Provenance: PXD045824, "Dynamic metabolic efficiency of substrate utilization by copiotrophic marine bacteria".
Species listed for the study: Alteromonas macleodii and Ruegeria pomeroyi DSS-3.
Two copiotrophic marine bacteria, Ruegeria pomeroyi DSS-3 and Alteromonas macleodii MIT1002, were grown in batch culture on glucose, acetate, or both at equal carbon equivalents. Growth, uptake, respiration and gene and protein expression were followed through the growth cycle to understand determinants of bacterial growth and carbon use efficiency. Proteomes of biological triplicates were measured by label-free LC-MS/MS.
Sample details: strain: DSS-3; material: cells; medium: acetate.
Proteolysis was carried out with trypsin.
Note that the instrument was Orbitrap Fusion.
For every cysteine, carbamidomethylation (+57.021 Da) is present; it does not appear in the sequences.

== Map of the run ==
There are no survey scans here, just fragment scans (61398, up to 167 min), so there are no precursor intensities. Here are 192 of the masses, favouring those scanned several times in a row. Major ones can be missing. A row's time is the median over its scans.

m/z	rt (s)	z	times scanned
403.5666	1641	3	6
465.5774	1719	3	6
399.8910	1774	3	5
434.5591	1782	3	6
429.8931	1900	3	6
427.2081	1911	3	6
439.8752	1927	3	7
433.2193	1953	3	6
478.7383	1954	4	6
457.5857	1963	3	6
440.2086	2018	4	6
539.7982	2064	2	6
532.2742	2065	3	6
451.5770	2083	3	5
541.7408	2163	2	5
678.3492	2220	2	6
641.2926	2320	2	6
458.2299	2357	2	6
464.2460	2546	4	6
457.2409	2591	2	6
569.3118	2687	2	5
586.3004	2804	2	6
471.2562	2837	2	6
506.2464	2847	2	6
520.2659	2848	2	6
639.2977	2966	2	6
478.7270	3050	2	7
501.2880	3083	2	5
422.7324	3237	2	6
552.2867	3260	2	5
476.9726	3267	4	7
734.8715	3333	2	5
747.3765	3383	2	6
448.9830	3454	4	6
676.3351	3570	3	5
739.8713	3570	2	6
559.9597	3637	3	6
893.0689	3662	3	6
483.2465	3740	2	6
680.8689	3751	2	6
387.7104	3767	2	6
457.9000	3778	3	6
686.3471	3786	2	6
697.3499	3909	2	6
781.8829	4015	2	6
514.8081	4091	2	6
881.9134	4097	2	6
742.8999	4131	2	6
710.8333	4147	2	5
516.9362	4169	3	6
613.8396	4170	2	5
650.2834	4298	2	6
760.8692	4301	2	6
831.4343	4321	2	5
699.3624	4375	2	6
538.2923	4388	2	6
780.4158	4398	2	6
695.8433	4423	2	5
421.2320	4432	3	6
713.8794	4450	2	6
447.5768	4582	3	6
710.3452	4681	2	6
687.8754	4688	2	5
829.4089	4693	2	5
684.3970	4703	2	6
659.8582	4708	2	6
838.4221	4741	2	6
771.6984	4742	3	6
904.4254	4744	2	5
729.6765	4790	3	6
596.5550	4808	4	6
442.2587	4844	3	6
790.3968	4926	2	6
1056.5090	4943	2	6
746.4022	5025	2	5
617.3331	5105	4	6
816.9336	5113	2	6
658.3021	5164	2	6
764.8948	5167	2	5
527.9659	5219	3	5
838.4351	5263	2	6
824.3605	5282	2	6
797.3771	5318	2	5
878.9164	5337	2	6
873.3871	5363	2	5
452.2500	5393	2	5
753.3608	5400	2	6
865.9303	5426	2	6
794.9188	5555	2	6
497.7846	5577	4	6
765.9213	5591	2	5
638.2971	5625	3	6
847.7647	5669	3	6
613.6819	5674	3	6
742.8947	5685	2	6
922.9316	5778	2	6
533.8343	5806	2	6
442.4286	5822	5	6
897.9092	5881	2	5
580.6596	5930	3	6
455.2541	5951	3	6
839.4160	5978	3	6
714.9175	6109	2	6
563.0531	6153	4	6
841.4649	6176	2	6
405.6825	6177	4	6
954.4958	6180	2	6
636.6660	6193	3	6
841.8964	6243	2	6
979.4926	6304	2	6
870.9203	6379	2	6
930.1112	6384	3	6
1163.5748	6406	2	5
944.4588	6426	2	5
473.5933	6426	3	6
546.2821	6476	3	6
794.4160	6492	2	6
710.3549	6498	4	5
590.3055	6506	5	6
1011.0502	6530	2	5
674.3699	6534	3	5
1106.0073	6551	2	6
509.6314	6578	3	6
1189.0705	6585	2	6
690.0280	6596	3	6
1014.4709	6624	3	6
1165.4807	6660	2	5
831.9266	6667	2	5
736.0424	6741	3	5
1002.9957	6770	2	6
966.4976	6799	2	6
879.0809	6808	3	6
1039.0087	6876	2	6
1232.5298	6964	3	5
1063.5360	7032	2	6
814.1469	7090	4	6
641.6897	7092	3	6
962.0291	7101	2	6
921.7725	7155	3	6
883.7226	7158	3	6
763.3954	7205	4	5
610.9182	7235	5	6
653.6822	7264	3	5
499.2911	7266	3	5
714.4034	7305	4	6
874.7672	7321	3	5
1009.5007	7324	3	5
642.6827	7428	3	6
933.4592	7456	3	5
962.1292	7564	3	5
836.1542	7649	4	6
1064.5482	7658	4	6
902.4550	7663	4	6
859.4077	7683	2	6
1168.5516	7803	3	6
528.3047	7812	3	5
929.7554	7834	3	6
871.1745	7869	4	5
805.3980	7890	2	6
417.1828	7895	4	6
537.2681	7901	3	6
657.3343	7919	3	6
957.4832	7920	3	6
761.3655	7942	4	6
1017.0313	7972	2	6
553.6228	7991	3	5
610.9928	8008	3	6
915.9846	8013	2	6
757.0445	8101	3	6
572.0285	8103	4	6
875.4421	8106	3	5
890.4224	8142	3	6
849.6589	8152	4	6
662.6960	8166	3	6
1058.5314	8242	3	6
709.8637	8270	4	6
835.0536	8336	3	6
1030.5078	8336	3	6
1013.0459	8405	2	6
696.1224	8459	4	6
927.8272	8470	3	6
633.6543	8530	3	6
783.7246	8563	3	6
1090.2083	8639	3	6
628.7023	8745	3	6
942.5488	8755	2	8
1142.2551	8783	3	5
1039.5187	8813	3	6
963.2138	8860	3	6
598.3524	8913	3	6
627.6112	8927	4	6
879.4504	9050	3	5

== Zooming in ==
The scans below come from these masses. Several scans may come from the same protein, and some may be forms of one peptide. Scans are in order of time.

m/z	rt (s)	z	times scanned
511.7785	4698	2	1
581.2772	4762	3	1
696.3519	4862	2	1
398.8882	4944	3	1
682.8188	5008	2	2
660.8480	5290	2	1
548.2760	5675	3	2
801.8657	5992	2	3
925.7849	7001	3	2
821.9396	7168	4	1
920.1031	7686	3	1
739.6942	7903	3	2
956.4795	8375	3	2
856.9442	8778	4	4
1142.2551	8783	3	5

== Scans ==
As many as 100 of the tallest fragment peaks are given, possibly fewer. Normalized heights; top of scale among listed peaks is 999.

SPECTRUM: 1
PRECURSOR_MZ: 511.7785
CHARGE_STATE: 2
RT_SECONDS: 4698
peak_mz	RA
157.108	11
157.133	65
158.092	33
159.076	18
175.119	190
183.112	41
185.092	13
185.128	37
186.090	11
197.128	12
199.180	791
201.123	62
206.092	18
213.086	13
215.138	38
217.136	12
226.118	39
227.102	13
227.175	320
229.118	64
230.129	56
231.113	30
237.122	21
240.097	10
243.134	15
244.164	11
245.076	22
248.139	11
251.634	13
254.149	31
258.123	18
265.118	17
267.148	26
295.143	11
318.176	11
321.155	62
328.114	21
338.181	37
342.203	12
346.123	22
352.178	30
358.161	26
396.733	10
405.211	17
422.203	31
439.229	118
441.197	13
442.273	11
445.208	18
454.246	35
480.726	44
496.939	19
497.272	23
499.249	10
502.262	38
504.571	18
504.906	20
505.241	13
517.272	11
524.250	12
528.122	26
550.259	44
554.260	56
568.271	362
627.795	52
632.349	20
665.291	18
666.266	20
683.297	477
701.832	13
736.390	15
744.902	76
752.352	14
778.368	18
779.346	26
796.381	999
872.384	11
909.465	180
Best match: LLLDETYR
Probability correct: 99%
Source protein: aspartate transaminase (SPO2144, Q5LRI4)
Annotation: 157.108 y1-H2O; 158.092 y1-NH3; 175.119 y1; 199.180 a2; 201.123 int. LD-CO; 227.175 b2; 229.118 int. LD; 237.122 int. TY-CO; 245.076 int. DE; 265.118 int. TY; 321.155 y2-NH3; 328.114 int. DET-H2O; 338.181 y2; 342.203 int. LLD; 346.123 int. DET; 358.161 int. LDE; 422.203 y3-NH3; 439.229 y3; 550.259 y4-H2O; 568.271 y4; 665.291 y5-H2O; 666.266 y5-NH3; 683.297 y5; 778.368 y6-H2O; 796.381 y6; 909.465 y7

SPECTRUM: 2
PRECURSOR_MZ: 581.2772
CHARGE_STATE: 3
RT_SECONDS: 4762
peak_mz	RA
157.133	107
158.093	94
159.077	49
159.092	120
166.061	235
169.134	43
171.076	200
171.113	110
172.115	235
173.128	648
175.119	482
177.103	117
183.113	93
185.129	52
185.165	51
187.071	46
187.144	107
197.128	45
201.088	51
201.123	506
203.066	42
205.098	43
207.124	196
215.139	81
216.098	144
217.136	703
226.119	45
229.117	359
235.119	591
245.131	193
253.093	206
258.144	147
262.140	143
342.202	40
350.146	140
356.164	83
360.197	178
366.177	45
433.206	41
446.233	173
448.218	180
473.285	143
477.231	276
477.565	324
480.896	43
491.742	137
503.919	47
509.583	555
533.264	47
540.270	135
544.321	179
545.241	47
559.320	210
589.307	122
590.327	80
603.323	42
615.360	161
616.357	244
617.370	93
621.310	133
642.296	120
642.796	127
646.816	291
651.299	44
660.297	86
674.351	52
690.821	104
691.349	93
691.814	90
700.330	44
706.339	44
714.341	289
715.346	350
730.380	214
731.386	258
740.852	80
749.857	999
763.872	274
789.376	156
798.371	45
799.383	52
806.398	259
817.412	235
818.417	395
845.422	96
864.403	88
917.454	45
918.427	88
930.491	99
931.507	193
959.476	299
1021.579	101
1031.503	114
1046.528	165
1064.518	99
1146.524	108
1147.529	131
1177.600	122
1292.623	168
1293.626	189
Best match: SGAPHDLFTRPDWDK
Probability correct: 90%
Source protein: aspartate transaminase (SPO2144, Q5LRI4)
Annotation: 159.092 immonium W; 216.098 b3; 262.140 y2; 448.218 y3; 509.583 y12+++; 533.264 b10-NH3++; 545.241 y4-H2O; 589.307 y9++; 642.296 y5-H2O; 646.816 y10++; 660.297 y5; 706.339 y11-H2O++; 715.346 y11++; 740.852 b13++; 763.872 y12++; 798.371 b14++; 799.383 y13++; 917.454 y7; 1064.518 y8; 1177.600 y9; 1292.623 y10; 1293.626 y10 M+1
Further peaks fit a co-eluting peptide: LDLSDAALGQR, 2+, precursor 579.81. Ions: 175.119 y1; 229.117 b2; 342.202 b3; 360.197 y3; 473.285 y4; 544.321 y5; 615.360 y6; 730.380 y7; 817.412 y8

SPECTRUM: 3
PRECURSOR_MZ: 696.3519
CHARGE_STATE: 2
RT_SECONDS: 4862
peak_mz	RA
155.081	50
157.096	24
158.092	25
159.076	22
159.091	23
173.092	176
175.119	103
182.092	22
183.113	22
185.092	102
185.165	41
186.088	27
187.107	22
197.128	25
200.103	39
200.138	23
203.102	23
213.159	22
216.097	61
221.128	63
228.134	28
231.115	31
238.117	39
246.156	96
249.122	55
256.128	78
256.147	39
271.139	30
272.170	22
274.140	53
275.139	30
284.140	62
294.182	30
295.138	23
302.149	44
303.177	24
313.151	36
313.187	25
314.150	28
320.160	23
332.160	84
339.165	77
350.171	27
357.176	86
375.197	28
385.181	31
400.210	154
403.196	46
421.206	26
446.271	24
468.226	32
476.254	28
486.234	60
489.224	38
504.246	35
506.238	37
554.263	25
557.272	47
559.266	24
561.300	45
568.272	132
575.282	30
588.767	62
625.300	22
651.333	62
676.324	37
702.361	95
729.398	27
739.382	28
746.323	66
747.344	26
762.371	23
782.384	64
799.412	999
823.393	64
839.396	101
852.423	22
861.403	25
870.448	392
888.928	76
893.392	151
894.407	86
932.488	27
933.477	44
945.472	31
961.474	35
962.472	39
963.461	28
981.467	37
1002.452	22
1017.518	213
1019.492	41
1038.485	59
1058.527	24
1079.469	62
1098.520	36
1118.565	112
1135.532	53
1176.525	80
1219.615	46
Best match: TATTFAPPVMEAR
Probability correct: 99%
Source protein: aspartate transaminase (SPO2144, Q5LRI4)
Annotation: 155.081 b2-H2O; 158.092 y1-NH3; 173.092 b2; 175.119 y1; 185.092 int. TT-H2O; 197.128 int. PV; 203.102 int. TT; 221.128 int. TF-CO; 231.115 int. VM; 246.156 y2; 249.122 int. TF; 256.128 b3-H2O; 274.140 b3; 294.182 int. PPV; 302.149 int. TFA-H2O; 320.160 int. TFA; 332.160 int. TTF-H2O; 350.171 int. TTF; 357.176 b4-H2O; 375.197 y3; 400.210 y7++; 421.206 int. ATTF; 504.246 b5-H2O; 506.238 y4; 554.263 int. PPVME; 575.282 b6-H2O; 625.300 int. PPVMEA; 702.361 y6; 782.384 y7-NH3; 799.412 y7; 870.448 y8; 1118.565 y10; 1219.615 y11

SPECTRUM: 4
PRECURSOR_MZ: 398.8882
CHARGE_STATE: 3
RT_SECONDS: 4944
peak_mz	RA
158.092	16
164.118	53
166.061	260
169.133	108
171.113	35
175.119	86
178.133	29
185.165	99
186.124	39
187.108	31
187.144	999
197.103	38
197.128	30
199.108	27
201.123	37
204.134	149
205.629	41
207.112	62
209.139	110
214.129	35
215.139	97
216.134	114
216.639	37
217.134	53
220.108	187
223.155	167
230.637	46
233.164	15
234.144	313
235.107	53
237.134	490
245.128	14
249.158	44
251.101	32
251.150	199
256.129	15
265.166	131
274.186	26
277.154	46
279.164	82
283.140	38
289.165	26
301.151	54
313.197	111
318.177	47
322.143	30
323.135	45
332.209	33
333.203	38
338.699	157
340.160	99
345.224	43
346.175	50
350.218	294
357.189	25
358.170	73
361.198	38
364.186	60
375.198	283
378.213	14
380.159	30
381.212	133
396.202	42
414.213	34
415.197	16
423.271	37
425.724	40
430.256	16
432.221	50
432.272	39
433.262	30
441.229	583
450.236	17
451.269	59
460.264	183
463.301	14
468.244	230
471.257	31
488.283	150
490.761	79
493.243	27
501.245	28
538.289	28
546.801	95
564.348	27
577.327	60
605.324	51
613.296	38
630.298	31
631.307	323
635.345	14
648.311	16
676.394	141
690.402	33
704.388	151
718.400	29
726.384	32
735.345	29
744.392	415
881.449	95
Best match: TLVHLYSFSK
Probability correct: 99%
Source protein: aspartate transaminase (SPO2144, Q5LRI4)
Annotation: 187.144 a2; 197.128 b2-H2O; 215.139 b2; 216.134 y2-H2O; 217.134 b4-H2O++; 234.144 y2; 350.218 int. LVH; 364.186 y3-NH3; 381.212 y3; 414.213 int. HLY; 423.271 a4; 432.221 y7-H2O++; 441.229 y7++; 450.236 y4-H2O; 451.269 b4; 463.301 int. LVHL; 468.244 y4; 490.761 y8++; 501.245 int. HLYS; 564.348 b5; 613.296 y5-H2O; 631.307 y5; 726.384 y6-H2O; 744.392 y6; 881.449 y7
Further peaks fit a co-eluting peptide: VGRFPFIGNGK, 3+, precursor 397.89. Ions: 204.134 y2; 313.197 b3; 318.177 y3; 375.198 y4; 460.264 b4; 488.283 y5; 635.345 y6; 704.388 b6

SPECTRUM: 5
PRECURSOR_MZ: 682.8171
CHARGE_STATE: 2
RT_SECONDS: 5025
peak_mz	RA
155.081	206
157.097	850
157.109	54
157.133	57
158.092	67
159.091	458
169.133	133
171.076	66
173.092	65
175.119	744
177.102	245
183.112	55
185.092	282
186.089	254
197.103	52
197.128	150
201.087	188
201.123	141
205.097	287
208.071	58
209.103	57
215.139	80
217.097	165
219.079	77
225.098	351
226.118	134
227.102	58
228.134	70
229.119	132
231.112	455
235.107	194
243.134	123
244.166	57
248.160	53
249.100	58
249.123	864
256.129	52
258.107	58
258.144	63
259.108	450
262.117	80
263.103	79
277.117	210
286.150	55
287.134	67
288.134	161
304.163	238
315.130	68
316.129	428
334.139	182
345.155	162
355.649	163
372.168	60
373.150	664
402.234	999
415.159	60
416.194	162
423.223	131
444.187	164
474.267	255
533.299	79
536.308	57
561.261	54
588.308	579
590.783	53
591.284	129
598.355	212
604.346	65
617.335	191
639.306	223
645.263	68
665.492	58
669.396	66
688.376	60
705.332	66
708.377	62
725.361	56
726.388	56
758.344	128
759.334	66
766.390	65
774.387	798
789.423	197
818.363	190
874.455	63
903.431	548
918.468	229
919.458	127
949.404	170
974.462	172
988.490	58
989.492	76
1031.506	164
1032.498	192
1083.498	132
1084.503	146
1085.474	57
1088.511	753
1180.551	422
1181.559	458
Best match: EFGGAEWNAVER
Probability correct: 99%
Source protein: Acyl-CoA dehydrogenase family protein (SPO0774, Q5LVC8)
Annotation: 157.109 y1-H2O; 158.092 y1-NH3; 159.091 immonium W; 175.119 y1; 186.089 int. GGA; 249.123 a2; 258.107 int. GAE; 259.108 b2-H2O; 262.117 int. FGG; 277.117 b2; 286.150 y2-H2O; 287.134 y2-NH3; 304.163 y2; 315.130 int. GGAE; 316.129 b3-H2O; 334.139 b3; 372.168 int. WNA; 373.150 b4-H2O; 444.187 b5-H2O; 474.267 y4; 588.308 y5; 774.387 y6; 903.431 y7; 974.462 y8; 1088.511 y10
Further peaks fit a co-eluting peptide: SPPGMETEIFEK, 2+, precursor 682.82. Ions: 185.092 b2; 423.223 y3; 536.308 y4; 1083.498 y9; 1180.551 y10

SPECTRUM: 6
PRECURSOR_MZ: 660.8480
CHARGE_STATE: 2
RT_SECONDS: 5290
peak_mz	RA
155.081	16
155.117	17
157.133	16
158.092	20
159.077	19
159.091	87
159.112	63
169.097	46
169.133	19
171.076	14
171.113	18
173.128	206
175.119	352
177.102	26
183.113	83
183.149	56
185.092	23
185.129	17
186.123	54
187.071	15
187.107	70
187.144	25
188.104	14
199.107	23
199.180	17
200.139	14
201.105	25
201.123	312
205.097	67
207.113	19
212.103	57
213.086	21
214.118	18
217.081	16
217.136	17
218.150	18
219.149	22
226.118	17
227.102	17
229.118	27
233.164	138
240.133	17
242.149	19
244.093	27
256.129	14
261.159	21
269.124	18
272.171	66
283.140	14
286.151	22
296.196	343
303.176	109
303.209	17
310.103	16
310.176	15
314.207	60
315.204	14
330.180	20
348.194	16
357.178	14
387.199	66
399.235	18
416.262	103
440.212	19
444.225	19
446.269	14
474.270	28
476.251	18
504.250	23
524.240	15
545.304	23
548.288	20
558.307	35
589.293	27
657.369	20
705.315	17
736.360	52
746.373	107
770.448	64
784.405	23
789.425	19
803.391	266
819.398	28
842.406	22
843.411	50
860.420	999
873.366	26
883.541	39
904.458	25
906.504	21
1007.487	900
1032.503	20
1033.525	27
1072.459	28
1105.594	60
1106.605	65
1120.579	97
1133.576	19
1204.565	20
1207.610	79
Best match: LSIFGGSNEIQR
Probability correct: 99%
Source protein: Acyl-CoA dehydrogenase family protein (SPO0774, Q5LVC8)
Annotation: 158.092 y1-NH3; 173.128 a2; 175.119 y1; 177.102 int. FG-CO; 183.113 b2-H2O; 201.123 b2; 205.097 int. FG; 233.164 int. IF-CO; 242.149 int. IQ; 244.093 int. NE; 261.159 int. IF; 286.151 y2-NH3; 296.196 b3-H2O; 303.176 y2; 314.207 b3; 330.180 int. SIF-H2O; 348.194 int. SIF; 357.178 int. NEI; 399.235 y3-NH3; 416.262 y3; 504.250 y9++; 545.304 y4; 746.373 y6; 803.391 y7; 842.406 y8-H2O; 860.420 y8; 1007.487 y9; 1120.579 y10; 1207.610 y11

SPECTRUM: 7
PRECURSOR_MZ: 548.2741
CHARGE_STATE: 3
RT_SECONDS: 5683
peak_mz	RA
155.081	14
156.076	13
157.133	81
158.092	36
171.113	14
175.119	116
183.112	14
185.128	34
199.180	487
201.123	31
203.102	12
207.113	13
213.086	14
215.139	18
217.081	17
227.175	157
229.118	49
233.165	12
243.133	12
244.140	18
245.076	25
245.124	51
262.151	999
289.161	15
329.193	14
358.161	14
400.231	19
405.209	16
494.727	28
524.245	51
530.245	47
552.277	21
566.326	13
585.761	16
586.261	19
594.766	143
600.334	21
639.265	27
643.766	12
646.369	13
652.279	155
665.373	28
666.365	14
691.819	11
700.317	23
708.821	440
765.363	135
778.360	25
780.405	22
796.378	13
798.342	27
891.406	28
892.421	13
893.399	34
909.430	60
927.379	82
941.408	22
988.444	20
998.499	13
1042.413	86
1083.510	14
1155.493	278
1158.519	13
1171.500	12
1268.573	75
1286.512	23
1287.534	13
Best match: LLLDETYRDFDSR
Probability correct: 99%
Source protein: aspartate transaminase (SPO2144, Q5LRI4)
Annotation: 158.092 y1-NH3; 175.119 y1; 199.180 a2; 201.123 int. LD-CO; 217.081 int. DE-CO; 227.175 b2; 229.118 int. LD; 244.140 y2-H2O; 245.076 int. DE; 245.124 y2-NH3; 262.151 y2; 358.161 int. LDE; 524.245 y4; 530.245 y8++; 585.761 y9-H2O++; 586.261 y9-H2O++ M+1; 594.766 y9++; 643.766 y10-NH3++; 652.279 y10++; 708.821 y11++; 765.363 y12++; 941.408 y7-NH3; 1171.500 y9-NH3

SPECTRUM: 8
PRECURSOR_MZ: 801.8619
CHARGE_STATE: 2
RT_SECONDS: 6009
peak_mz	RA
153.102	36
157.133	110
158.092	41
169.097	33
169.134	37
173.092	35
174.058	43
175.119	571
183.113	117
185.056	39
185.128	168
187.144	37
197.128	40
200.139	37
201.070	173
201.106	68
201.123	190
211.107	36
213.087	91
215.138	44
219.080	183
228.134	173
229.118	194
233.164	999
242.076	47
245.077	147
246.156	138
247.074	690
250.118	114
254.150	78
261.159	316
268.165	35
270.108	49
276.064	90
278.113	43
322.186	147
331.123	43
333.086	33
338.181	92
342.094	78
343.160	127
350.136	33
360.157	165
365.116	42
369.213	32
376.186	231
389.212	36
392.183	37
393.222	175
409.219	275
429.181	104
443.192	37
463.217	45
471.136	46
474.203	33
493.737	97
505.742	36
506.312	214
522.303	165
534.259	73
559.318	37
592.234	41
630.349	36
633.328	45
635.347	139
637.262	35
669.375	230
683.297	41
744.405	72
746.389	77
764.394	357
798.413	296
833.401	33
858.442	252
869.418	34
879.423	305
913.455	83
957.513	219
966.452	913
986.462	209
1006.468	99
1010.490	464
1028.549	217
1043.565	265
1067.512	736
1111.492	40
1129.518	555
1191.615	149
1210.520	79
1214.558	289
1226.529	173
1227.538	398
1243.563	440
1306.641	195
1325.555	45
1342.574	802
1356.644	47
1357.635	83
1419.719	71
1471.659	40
Best match: MDLNYSDEELAFR
Probability correct: 99%
Source protein: Acyl-CoA dehydrogenase family protein (SPO0774, Q5LVC8)
Annotation: 158.092 y1-NH3; 175.119 y1; 219.080 a2; 247.074 b2; 322.186 y2; 343.160 int. DLN; 360.157 b3; 393.222 y3; 474.203 b4; 506.312 y4; 635.347 y5; 637.262 b5; 746.389 y6-H2O; 764.394 y6; 879.423 y7; 966.452 y8; 1111.492 y9-H2O; 1129.518 y9; 1226.529 y10-NH3; 1243.563 y10; 1356.644 y11; 1471.659 y12
Further peaks fit a co-eluting peptide: FIDCGPDEFIYAR, 2+, precursor 801.87. Ions: 246.156 y2; 261.159 b2; 376.186 b3; 409.219 y3; 522.303 y4; 669.375 y5; 798.413 y6; 1010.490 y8; 1067.512 y9; 1227.538 y10; 1342.574 y11

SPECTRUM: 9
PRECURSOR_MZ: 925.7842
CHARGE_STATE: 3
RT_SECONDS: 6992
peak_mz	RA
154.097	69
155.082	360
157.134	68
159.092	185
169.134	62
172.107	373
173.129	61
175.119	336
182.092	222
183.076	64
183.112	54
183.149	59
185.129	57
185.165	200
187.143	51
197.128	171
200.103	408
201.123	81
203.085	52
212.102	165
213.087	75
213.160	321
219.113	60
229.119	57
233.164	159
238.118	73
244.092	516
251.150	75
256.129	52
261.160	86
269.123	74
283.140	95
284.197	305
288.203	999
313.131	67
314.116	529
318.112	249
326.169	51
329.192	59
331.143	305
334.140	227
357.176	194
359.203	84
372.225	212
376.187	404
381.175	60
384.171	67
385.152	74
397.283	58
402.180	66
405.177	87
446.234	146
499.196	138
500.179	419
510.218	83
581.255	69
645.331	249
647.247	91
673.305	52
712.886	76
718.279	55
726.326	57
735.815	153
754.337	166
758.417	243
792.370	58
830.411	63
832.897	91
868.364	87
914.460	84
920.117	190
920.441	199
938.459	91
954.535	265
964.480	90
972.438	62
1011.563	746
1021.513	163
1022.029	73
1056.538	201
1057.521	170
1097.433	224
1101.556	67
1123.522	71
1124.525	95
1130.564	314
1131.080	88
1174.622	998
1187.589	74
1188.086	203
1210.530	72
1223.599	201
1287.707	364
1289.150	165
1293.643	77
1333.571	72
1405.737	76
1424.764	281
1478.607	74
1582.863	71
Best match: QAMADFALTEDSAHLYGPVLGNADLR
Probability correct: 99%
Source protein: aspartate transaminase (SPO2144, Q5LRI4)
Annotation: 155.082 int. GP; 157.134 int. AL-CO; 169.134 int. PV-CO; 172.107 a2; 175.119 y1; 182.092 b2-H2O; 183.076 b2-NH3; 185.129 int. AL; 185.165 int. VL-CO; 197.128 int. PV; 200.103 b2; 201.123 int. DL-CO; 203.085 int. AM; 213.160 int. VL; 219.113 int. FA; 229.119 int. DL; 251.150 int. HL; 288.203 y2; 313.131 b3-H2O; 314.116 b3-NH3; 318.112 int. MAD; 331.143 b3; 334.140 int. ADF; 384.171 b4-H2O; 385.152 b4-NH3; 402.180 b4; 405.177 int. ADFA; 499.196 b5-H2O; 500.179 b5-NH3; 645.331 y6; 647.247 b6-NH3; 712.886 y13++; 735.815 b14-H2O++; 758.417 y7; 920.117 precursor-NH3+++; 954.535 y9; 964.480 y18++; 1011.563 y10; 1056.538 y20++; 1174.622 y11; 1187.589 y22++; 1188.086 y22++ M+1; 1287.707 y12; 1333.571 b13-H2O; 1424.764 y13

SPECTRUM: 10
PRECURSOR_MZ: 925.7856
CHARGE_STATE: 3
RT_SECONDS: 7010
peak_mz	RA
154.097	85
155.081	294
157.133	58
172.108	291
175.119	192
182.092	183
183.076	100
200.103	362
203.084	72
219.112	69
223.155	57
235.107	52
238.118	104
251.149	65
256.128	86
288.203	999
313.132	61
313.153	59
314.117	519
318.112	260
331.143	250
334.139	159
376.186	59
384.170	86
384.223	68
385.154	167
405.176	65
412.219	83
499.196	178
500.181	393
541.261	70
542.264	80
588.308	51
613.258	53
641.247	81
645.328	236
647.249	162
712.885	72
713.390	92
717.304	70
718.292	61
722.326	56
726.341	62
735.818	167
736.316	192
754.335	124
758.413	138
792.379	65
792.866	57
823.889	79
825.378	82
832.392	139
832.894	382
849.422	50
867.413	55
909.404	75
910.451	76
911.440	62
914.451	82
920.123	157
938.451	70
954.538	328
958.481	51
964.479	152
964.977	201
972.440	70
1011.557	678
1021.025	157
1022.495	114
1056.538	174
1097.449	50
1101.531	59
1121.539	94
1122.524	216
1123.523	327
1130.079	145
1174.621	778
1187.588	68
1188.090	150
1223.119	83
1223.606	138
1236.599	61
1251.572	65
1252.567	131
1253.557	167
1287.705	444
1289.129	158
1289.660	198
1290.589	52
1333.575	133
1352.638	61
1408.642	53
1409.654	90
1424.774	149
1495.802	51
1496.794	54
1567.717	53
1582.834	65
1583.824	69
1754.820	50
The same precursor as scan 9 and at about the same time. Recurring here: that scan's y10, y11, y12, y13, y13++, y18++, y20++ and y22++.
Best match: QAMADFALTEDSAHLYGPVLGNADLR
Probability correct: 99%
Source protein: aspartate transaminase (SPO2144, Q5LRI4)
Annotation: 155.081 int. GP; 172.108 a2; 175.119 y1; 182.092 b2-H2O; 183.076 b2-NH3; 200.103 b2; 203.084 int. AM; 219.112 int. FA; 223.155 int. HL-CO; 251.149 int. HL; 288.203 y2; 313.132 b3-H2O; 314.117 b3-NH3; 318.112 int. MAD; 331.143 b3; 334.139 int. ADF; 384.170 b4-H2O; 384.223 int. VLGN; 385.154 b4-NH3; 405.176 int. ADFA; 499.196 b5-H2O; 500.181 b5-NH3; 588.308 y5; 645.328 y6; 647.249 b6-NH3; 712.885 y13++; 713.390 y13++ M+1; 717.304 b7-H2O; 718.292 b7-NH3; 735.818 b14-H2O++; 736.316 b14-NH3++; 758.413 y7; 954.538 y9; 964.479 y18++; 964.977 y18++ M+1; 1011.557 y10; 1021.025 y19++; 1056.538 y20++; 1130.079 y21++; 1174.621 y11; 1187.588 y22++; 1188.090 y22++ M+1; 1287.705 y12; 1333.575 b13-H2O; 1424.774 y13; 1495.802 y14; 1496.794 y14 M+1; 1582.834 y15; 1583.824 y15 M+1

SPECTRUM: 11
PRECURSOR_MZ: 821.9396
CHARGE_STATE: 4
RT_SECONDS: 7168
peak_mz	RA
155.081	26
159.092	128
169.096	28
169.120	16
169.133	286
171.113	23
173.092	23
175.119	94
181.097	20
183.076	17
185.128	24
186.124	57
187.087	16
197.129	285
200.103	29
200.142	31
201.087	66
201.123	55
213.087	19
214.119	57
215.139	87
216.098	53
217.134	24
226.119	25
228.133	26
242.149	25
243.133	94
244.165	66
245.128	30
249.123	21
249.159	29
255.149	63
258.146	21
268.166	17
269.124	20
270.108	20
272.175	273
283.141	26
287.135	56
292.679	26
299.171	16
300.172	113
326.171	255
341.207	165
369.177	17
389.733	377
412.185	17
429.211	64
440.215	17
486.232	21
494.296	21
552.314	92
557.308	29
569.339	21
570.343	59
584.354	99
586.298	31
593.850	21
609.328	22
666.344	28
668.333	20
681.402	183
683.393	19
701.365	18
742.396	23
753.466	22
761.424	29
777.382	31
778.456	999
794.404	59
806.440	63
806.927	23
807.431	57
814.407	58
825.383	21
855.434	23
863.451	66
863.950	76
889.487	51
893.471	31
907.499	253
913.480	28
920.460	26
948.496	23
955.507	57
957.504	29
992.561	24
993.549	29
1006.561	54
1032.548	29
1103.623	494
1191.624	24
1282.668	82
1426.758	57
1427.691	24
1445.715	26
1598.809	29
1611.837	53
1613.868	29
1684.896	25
Best match: WLEGVTFSPDRPLINVSQAAPVEPPPQALR
Probability correct: 90%
Source protein: aspartate transaminase (SPO2144, Q5LRI4)
Annotation: 159.092 immonium W; 169.096 int. AP; 169.133 int. PV-CO; 175.119 y1; 185.128 int. AL; 186.124 int. NV-CO; 197.129 int. PV; 200.103 int. QA; 201.123 int. VT; 213.087 int. PD; 214.119 int. NV; 215.139 int. LE-CO; 216.098 int. SQ; 226.119 int. PQ; 228.133 int. IN; 243.133 int. LE; 249.123 int. TF; 258.146 int. GVT; 268.166 int. APV; 269.124 int. SQA-H2O; 272.175 a2; 287.135 int. SQA; 292.679 y5++; 300.172 b2; 326.171 int. PVE; 341.207 y6++; 389.733 y7++; 429.211 b3; 486.232 b4; 552.314 y10++; 584.354 y5; 668.333 b6-H2O; 681.402 y6; 761.424 y7-NH3; 778.456 y7; 806.440 b14++; 863.451 b15++; 863.950 b15++ M+1; 889.487 y8-H2O; 907.499 y8; 920.460 b8; 1006.561 y9; 1103.623 y10; 1611.837 b14

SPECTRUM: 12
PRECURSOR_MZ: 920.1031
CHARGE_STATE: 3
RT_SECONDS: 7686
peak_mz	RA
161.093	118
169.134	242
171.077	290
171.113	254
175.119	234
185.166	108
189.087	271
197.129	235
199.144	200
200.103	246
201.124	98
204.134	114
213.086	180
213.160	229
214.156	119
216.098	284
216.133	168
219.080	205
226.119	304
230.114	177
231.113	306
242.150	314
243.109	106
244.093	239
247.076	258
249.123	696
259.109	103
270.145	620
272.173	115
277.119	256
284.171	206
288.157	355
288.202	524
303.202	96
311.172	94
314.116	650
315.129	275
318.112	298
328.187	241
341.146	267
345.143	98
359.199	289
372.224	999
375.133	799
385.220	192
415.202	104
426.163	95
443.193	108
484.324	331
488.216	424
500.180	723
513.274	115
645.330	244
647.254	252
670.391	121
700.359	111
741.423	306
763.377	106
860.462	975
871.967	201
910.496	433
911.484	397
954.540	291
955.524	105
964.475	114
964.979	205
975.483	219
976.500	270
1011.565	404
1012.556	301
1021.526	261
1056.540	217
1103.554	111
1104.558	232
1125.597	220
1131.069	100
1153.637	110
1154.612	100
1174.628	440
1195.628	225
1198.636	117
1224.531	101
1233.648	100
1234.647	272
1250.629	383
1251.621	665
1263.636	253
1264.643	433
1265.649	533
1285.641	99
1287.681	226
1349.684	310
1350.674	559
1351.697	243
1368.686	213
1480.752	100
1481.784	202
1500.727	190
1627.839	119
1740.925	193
Compared with scan 9, this peptide measures about 17.04 Da lighter. Recurring here: scan 9's y2, y6, y9, y10, y11, y12, y18++ and y20++.
Best match: (pyro)-QAMADFALTEDSAHLYGPVLGNADLR
Probability correct: 90%
Source protein: aspartate transaminase (SPO2144, Q5LRI4)
Annotation: 175.119 y1; 288.202 y2; 314.116 b3; 385.220 y3-H2O; 500.180 b5; 645.330 y6; 647.254 b6; 954.540 y9; 964.475 y18++; 964.979 y18++ M+1; 1011.565 y10; 1056.540 y20++; 1174.628 y11; 1287.681 y12

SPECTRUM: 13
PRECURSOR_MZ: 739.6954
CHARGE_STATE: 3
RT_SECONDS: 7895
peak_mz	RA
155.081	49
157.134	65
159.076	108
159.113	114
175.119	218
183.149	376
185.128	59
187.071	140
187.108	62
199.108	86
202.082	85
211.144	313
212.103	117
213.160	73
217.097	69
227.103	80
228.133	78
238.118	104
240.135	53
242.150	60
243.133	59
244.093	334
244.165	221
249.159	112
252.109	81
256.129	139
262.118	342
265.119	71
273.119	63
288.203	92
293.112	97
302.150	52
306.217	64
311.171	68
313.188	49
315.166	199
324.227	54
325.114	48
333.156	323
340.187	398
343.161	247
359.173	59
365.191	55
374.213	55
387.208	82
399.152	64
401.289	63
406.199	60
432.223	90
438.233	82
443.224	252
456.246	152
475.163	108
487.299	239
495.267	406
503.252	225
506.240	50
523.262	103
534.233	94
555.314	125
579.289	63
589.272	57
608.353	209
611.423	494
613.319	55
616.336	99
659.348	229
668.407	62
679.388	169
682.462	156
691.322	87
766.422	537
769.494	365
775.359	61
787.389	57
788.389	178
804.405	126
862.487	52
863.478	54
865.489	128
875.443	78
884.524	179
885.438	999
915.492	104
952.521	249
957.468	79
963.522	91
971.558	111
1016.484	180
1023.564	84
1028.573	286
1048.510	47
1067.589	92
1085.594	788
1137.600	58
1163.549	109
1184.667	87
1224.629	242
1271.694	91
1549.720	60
Best match: DAGVLVLPGTMFM(ox)PEGDPAGAR
Probability correct: 55%
Could also be: DAGVLVLPGTM(ox)FMPEGDPAGAR (35%)
Localization is not certain.
Source protein: a variant or close relative of aspartate transaminase (SPO2144, Q5LRI4)
Annotation for the leading candidate: 159.076 a2; 175.119 y1; 187.071 b2; 244.093 b3; 315.166 a4; 343.161 b4; 374.213 y4; 438.233 b5-H2O; 456.246 b5; 555.314 b6
Further peaks fit a co-eluting peptide: FNAVMAGLAASVGGSDSAPLLLR, 3+, precursor 739.73. Ions: 262.118 b2; 288.203 y2; 333.156 b3; 401.289 y3; 432.223 b4; 611.423 y5; 682.462 y6; 691.322 b7; 769.494 y7; 804.405 b8; 875.443 b9; 884.524 y8; 1028.573 y10; 1085.594 y11; 1184.667 y12; 1271.694 y13

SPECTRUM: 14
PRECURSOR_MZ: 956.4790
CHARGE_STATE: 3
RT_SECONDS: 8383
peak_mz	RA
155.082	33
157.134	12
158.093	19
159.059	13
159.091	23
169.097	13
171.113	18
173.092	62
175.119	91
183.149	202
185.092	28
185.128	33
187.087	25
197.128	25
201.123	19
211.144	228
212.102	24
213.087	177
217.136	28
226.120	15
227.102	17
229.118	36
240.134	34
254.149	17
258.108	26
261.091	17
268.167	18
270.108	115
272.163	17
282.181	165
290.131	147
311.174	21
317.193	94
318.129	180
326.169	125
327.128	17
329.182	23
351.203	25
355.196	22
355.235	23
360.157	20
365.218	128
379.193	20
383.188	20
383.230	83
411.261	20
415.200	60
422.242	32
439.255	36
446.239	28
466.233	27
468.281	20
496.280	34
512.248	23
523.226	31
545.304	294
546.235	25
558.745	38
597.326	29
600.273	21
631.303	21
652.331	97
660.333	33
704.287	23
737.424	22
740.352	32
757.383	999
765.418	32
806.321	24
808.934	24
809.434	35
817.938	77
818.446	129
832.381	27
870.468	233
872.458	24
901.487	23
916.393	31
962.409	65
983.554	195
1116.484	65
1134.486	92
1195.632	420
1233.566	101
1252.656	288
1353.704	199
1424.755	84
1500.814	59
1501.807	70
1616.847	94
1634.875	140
Best match: MWLDMEGVTAVPLATGPDLLPDVEAAR
Probability correct: 99%
Source protein: aspartate transaminase (SPO2144, Q5LRI4)
Annotation: 155.082 int. GP; 157.134 int. LA-CO; 158.093 y1-NH3; 159.091 immonium W; 171.113 int. AV; 173.092 int. TA; 175.119 y1; 183.149 int. PL-CO; 185.092 int. PD-CO; 185.128 int. LA; 197.128 int. VP; 201.123 int. VT; 211.144 int. PL; 213.087 int. PD; 229.118 int. LD; 254.149 int. VTA-H2O; 261.091 int. ME; 268.167 int. AVP; 270.108 int. GPD; 272.163 int. VTA; 282.181 int. PLA; 290.131 a2; 317.193 y3; 318.129 b2; 326.169 int. PDL; 329.182 int. GVTA; 360.157 int. LDM; 379.193 y7++; 383.230 int. PLAT; 415.200 int. WLD; 439.255 int. PDLL; 446.239 y4; 545.304 y5; 546.235 b4; 660.333 y6; 740.352 y7-NH3; 757.383 y7; 806.321 b6; 808.934 y16-H2O++; 809.434 y16-NH3++; 817.938 y16++; 818.446 y16++ M+1; 870.468 y8; 962.409 b8; 983.554 y9; 1116.484 b10-H2O; 1134.486 b10; 1195.632 y11; 1233.566 b11; 1252.656 y12; 1353.704 y13; 1424.755 y14; 1616.847 y16-H2O; 1634.875 y16

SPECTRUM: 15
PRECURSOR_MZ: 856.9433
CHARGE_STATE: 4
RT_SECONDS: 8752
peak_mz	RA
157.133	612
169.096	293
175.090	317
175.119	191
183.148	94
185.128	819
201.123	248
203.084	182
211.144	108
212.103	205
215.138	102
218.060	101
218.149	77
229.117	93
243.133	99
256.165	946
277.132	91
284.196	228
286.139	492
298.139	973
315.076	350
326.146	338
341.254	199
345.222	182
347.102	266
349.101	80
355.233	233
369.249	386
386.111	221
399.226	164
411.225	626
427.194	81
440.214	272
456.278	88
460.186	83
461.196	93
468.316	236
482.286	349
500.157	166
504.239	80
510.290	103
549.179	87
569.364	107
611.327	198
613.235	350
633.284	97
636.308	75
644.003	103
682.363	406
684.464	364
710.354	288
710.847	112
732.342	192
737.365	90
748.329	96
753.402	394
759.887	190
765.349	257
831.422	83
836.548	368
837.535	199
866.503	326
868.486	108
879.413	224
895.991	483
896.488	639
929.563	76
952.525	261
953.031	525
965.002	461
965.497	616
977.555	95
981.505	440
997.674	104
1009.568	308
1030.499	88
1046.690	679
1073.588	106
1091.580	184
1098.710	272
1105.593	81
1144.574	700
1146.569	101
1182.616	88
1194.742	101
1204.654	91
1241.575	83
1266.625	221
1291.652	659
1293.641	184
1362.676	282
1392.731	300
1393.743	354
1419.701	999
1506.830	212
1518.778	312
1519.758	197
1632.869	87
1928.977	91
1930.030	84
Best match: AIALVTPNNPGGVEYPAELVGAFYDLAAEHGLR
Probability correct: 99%
Source protein: aspartate transaminase (SPO2144, Q5LRI4)
Annotation: 157.133 a2; 175.119 y1; 185.128 b2; 212.103 int. PGG; 256.165 b3; 284.196 int. ALV; 286.139 int. GVE; 298.139 int. PAE; 326.146 int. PNN; 341.254 a4; 345.222 y3; 369.249 b4; 399.226 int. ELVG; 411.225 int. PAEL; 427.194 int. TPNN; 440.214 int. PGGVE; 468.316 b5; 482.286 y4; 510.290 int. PAELV; 569.364 b6; 611.327 y5; 682.363 y6; 710.354 y13++; 753.402 y7; 759.887 y14++; 965.002 y18++; 965.497 y18++ M+1; 981.505 y9; 1105.593 b12; 1144.574 y10; 1204.654 b13; 1291.652 y11; 1362.676 y12; 1419.701 y13; 1518.778 y14; 1519.758 y29-H2O++; 1928.977 y18

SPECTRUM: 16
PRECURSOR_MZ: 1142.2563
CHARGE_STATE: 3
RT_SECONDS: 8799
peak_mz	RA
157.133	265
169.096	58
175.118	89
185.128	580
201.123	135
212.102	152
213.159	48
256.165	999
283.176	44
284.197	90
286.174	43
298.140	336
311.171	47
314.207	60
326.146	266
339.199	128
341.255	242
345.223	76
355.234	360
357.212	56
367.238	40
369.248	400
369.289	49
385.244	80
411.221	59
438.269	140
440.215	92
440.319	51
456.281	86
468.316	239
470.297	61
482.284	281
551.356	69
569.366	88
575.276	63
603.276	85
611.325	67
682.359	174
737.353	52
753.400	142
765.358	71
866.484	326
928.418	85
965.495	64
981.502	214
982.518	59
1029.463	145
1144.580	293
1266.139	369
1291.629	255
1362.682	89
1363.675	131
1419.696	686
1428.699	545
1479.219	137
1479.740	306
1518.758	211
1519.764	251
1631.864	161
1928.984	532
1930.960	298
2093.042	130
Same neutral mass as scan 15, in a different charge state. Recurring here: scan 15's y7, y9, y10, y11, y12, y13, y14 and y18.
Best match: AIALVTPNNPGGVEYPAELVGAFYDLAAEHGLR
Probability correct: 99%
Source protein: aspartate transaminase (SPO2144, Q5LRI4)
Annotation: 157.133 a2; 169.096 int. PA; 175.118 y1; 185.128 b2; 201.123 int. VT; 212.102 int. PN; 213.159 int. LV; 256.165 b3; 284.197 int. ALV; 298.140 int. PAE; 311.171 int. PGGV; 314.207 int. LVT; 326.146 int. PNN; 341.255 a4; 345.223 y3; 369.248 b4; 385.244 int. ALVT; 411.221 int. PAEL; 440.215 int. PGGVE; 440.319 a5; 468.316 b5; 482.284 y4; 551.356 b6-H2O; 569.366 b6; 603.276 int. PGGVEY; 611.325 y5; 682.359 y6; 753.400 y7; 866.484 y8; 981.502 y9; 1144.580 y10; 1266.139 y24++; 1291.629 y11; 1362.682 y12; 1363.675 y12 M+1; 1419.696 y13; 1428.699 y27++; 1479.219 y28++; 1479.740 b15-NH3; 1518.758 y14; 1519.764 y29-H2O++; 1631.864 y15; 1928.984 y18

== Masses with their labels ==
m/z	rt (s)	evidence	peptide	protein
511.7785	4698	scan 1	LLLDETYR	aspartate transaminase (Q5LRI4)
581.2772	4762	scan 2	SGAPHDLFTRPDWDK	aspartate transaminase (Q5LRI4)
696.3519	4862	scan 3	TATTFAPPVMEAR	aspartate transaminase (Q5LRI4)
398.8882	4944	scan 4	TLVHLYSFSK	aspartate transaminase (Q5LRI4)
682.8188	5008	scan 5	EFGGAEWNAVER	Acyl-CoA dehydrogenase family protein (Q5LVC8)
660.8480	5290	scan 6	LSIFGGSNEIQR	Acyl-CoA dehydrogenase family protein (Q5LVC8)
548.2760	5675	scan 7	LLLDETYRDFDSR	aspartate transaminase (Q5LRI4)
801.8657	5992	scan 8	MDLNYSDEELAFR	Acyl-CoA dehydrogenase family protein (Q5LVC8)
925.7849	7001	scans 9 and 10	QAMADFALTEDSAHLYGPVLGNADLR	aspartate transaminase (Q5LRI4)
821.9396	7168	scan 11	WLEGVTFSPDRPLINVSQAAPVEPPPQALR	aspartate transaminase (Q5LRI4)
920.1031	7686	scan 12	(pyro)-QAMADFALTEDSAHLYGPVLGNADLR	aspartate transaminase (Q5LRI4)
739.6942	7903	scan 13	DAGVLVLPGTMFM(ox)PEGDPAGAR (site uncertain)	a variant or close relative of aspartate transaminase (Q5LRI4)
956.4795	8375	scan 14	MWLDMEGVTAVPLATGPDLLPDVEAAR	aspartate transaminase (Q5LRI4)
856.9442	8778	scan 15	AIALVTPNNPGGVEYPAELVGAFYDLAAEHGLR	aspartate transaminase (Q5LRI4)
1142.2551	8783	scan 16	AIALVTPNNPGGVEYPAELVGAFYDLAAEHGLR	aspartate transaminase (Q5LRI4)

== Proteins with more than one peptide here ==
- Scans 1, 2, 3, 4, 7, 9, 10, 11, 12, 13, 14, 15 and 16: 10 peptides of aspartate transaminase (SPO2144, Q5LRI4) or of its close relatives.
- Scans 5, 6 and 8: 3 peptides of Acyl-CoA dehydrogenase family protein (SPO0774, Q5LVC8). These scans cover residues 1-13, 63-74 and 375-386 of its 396 residues.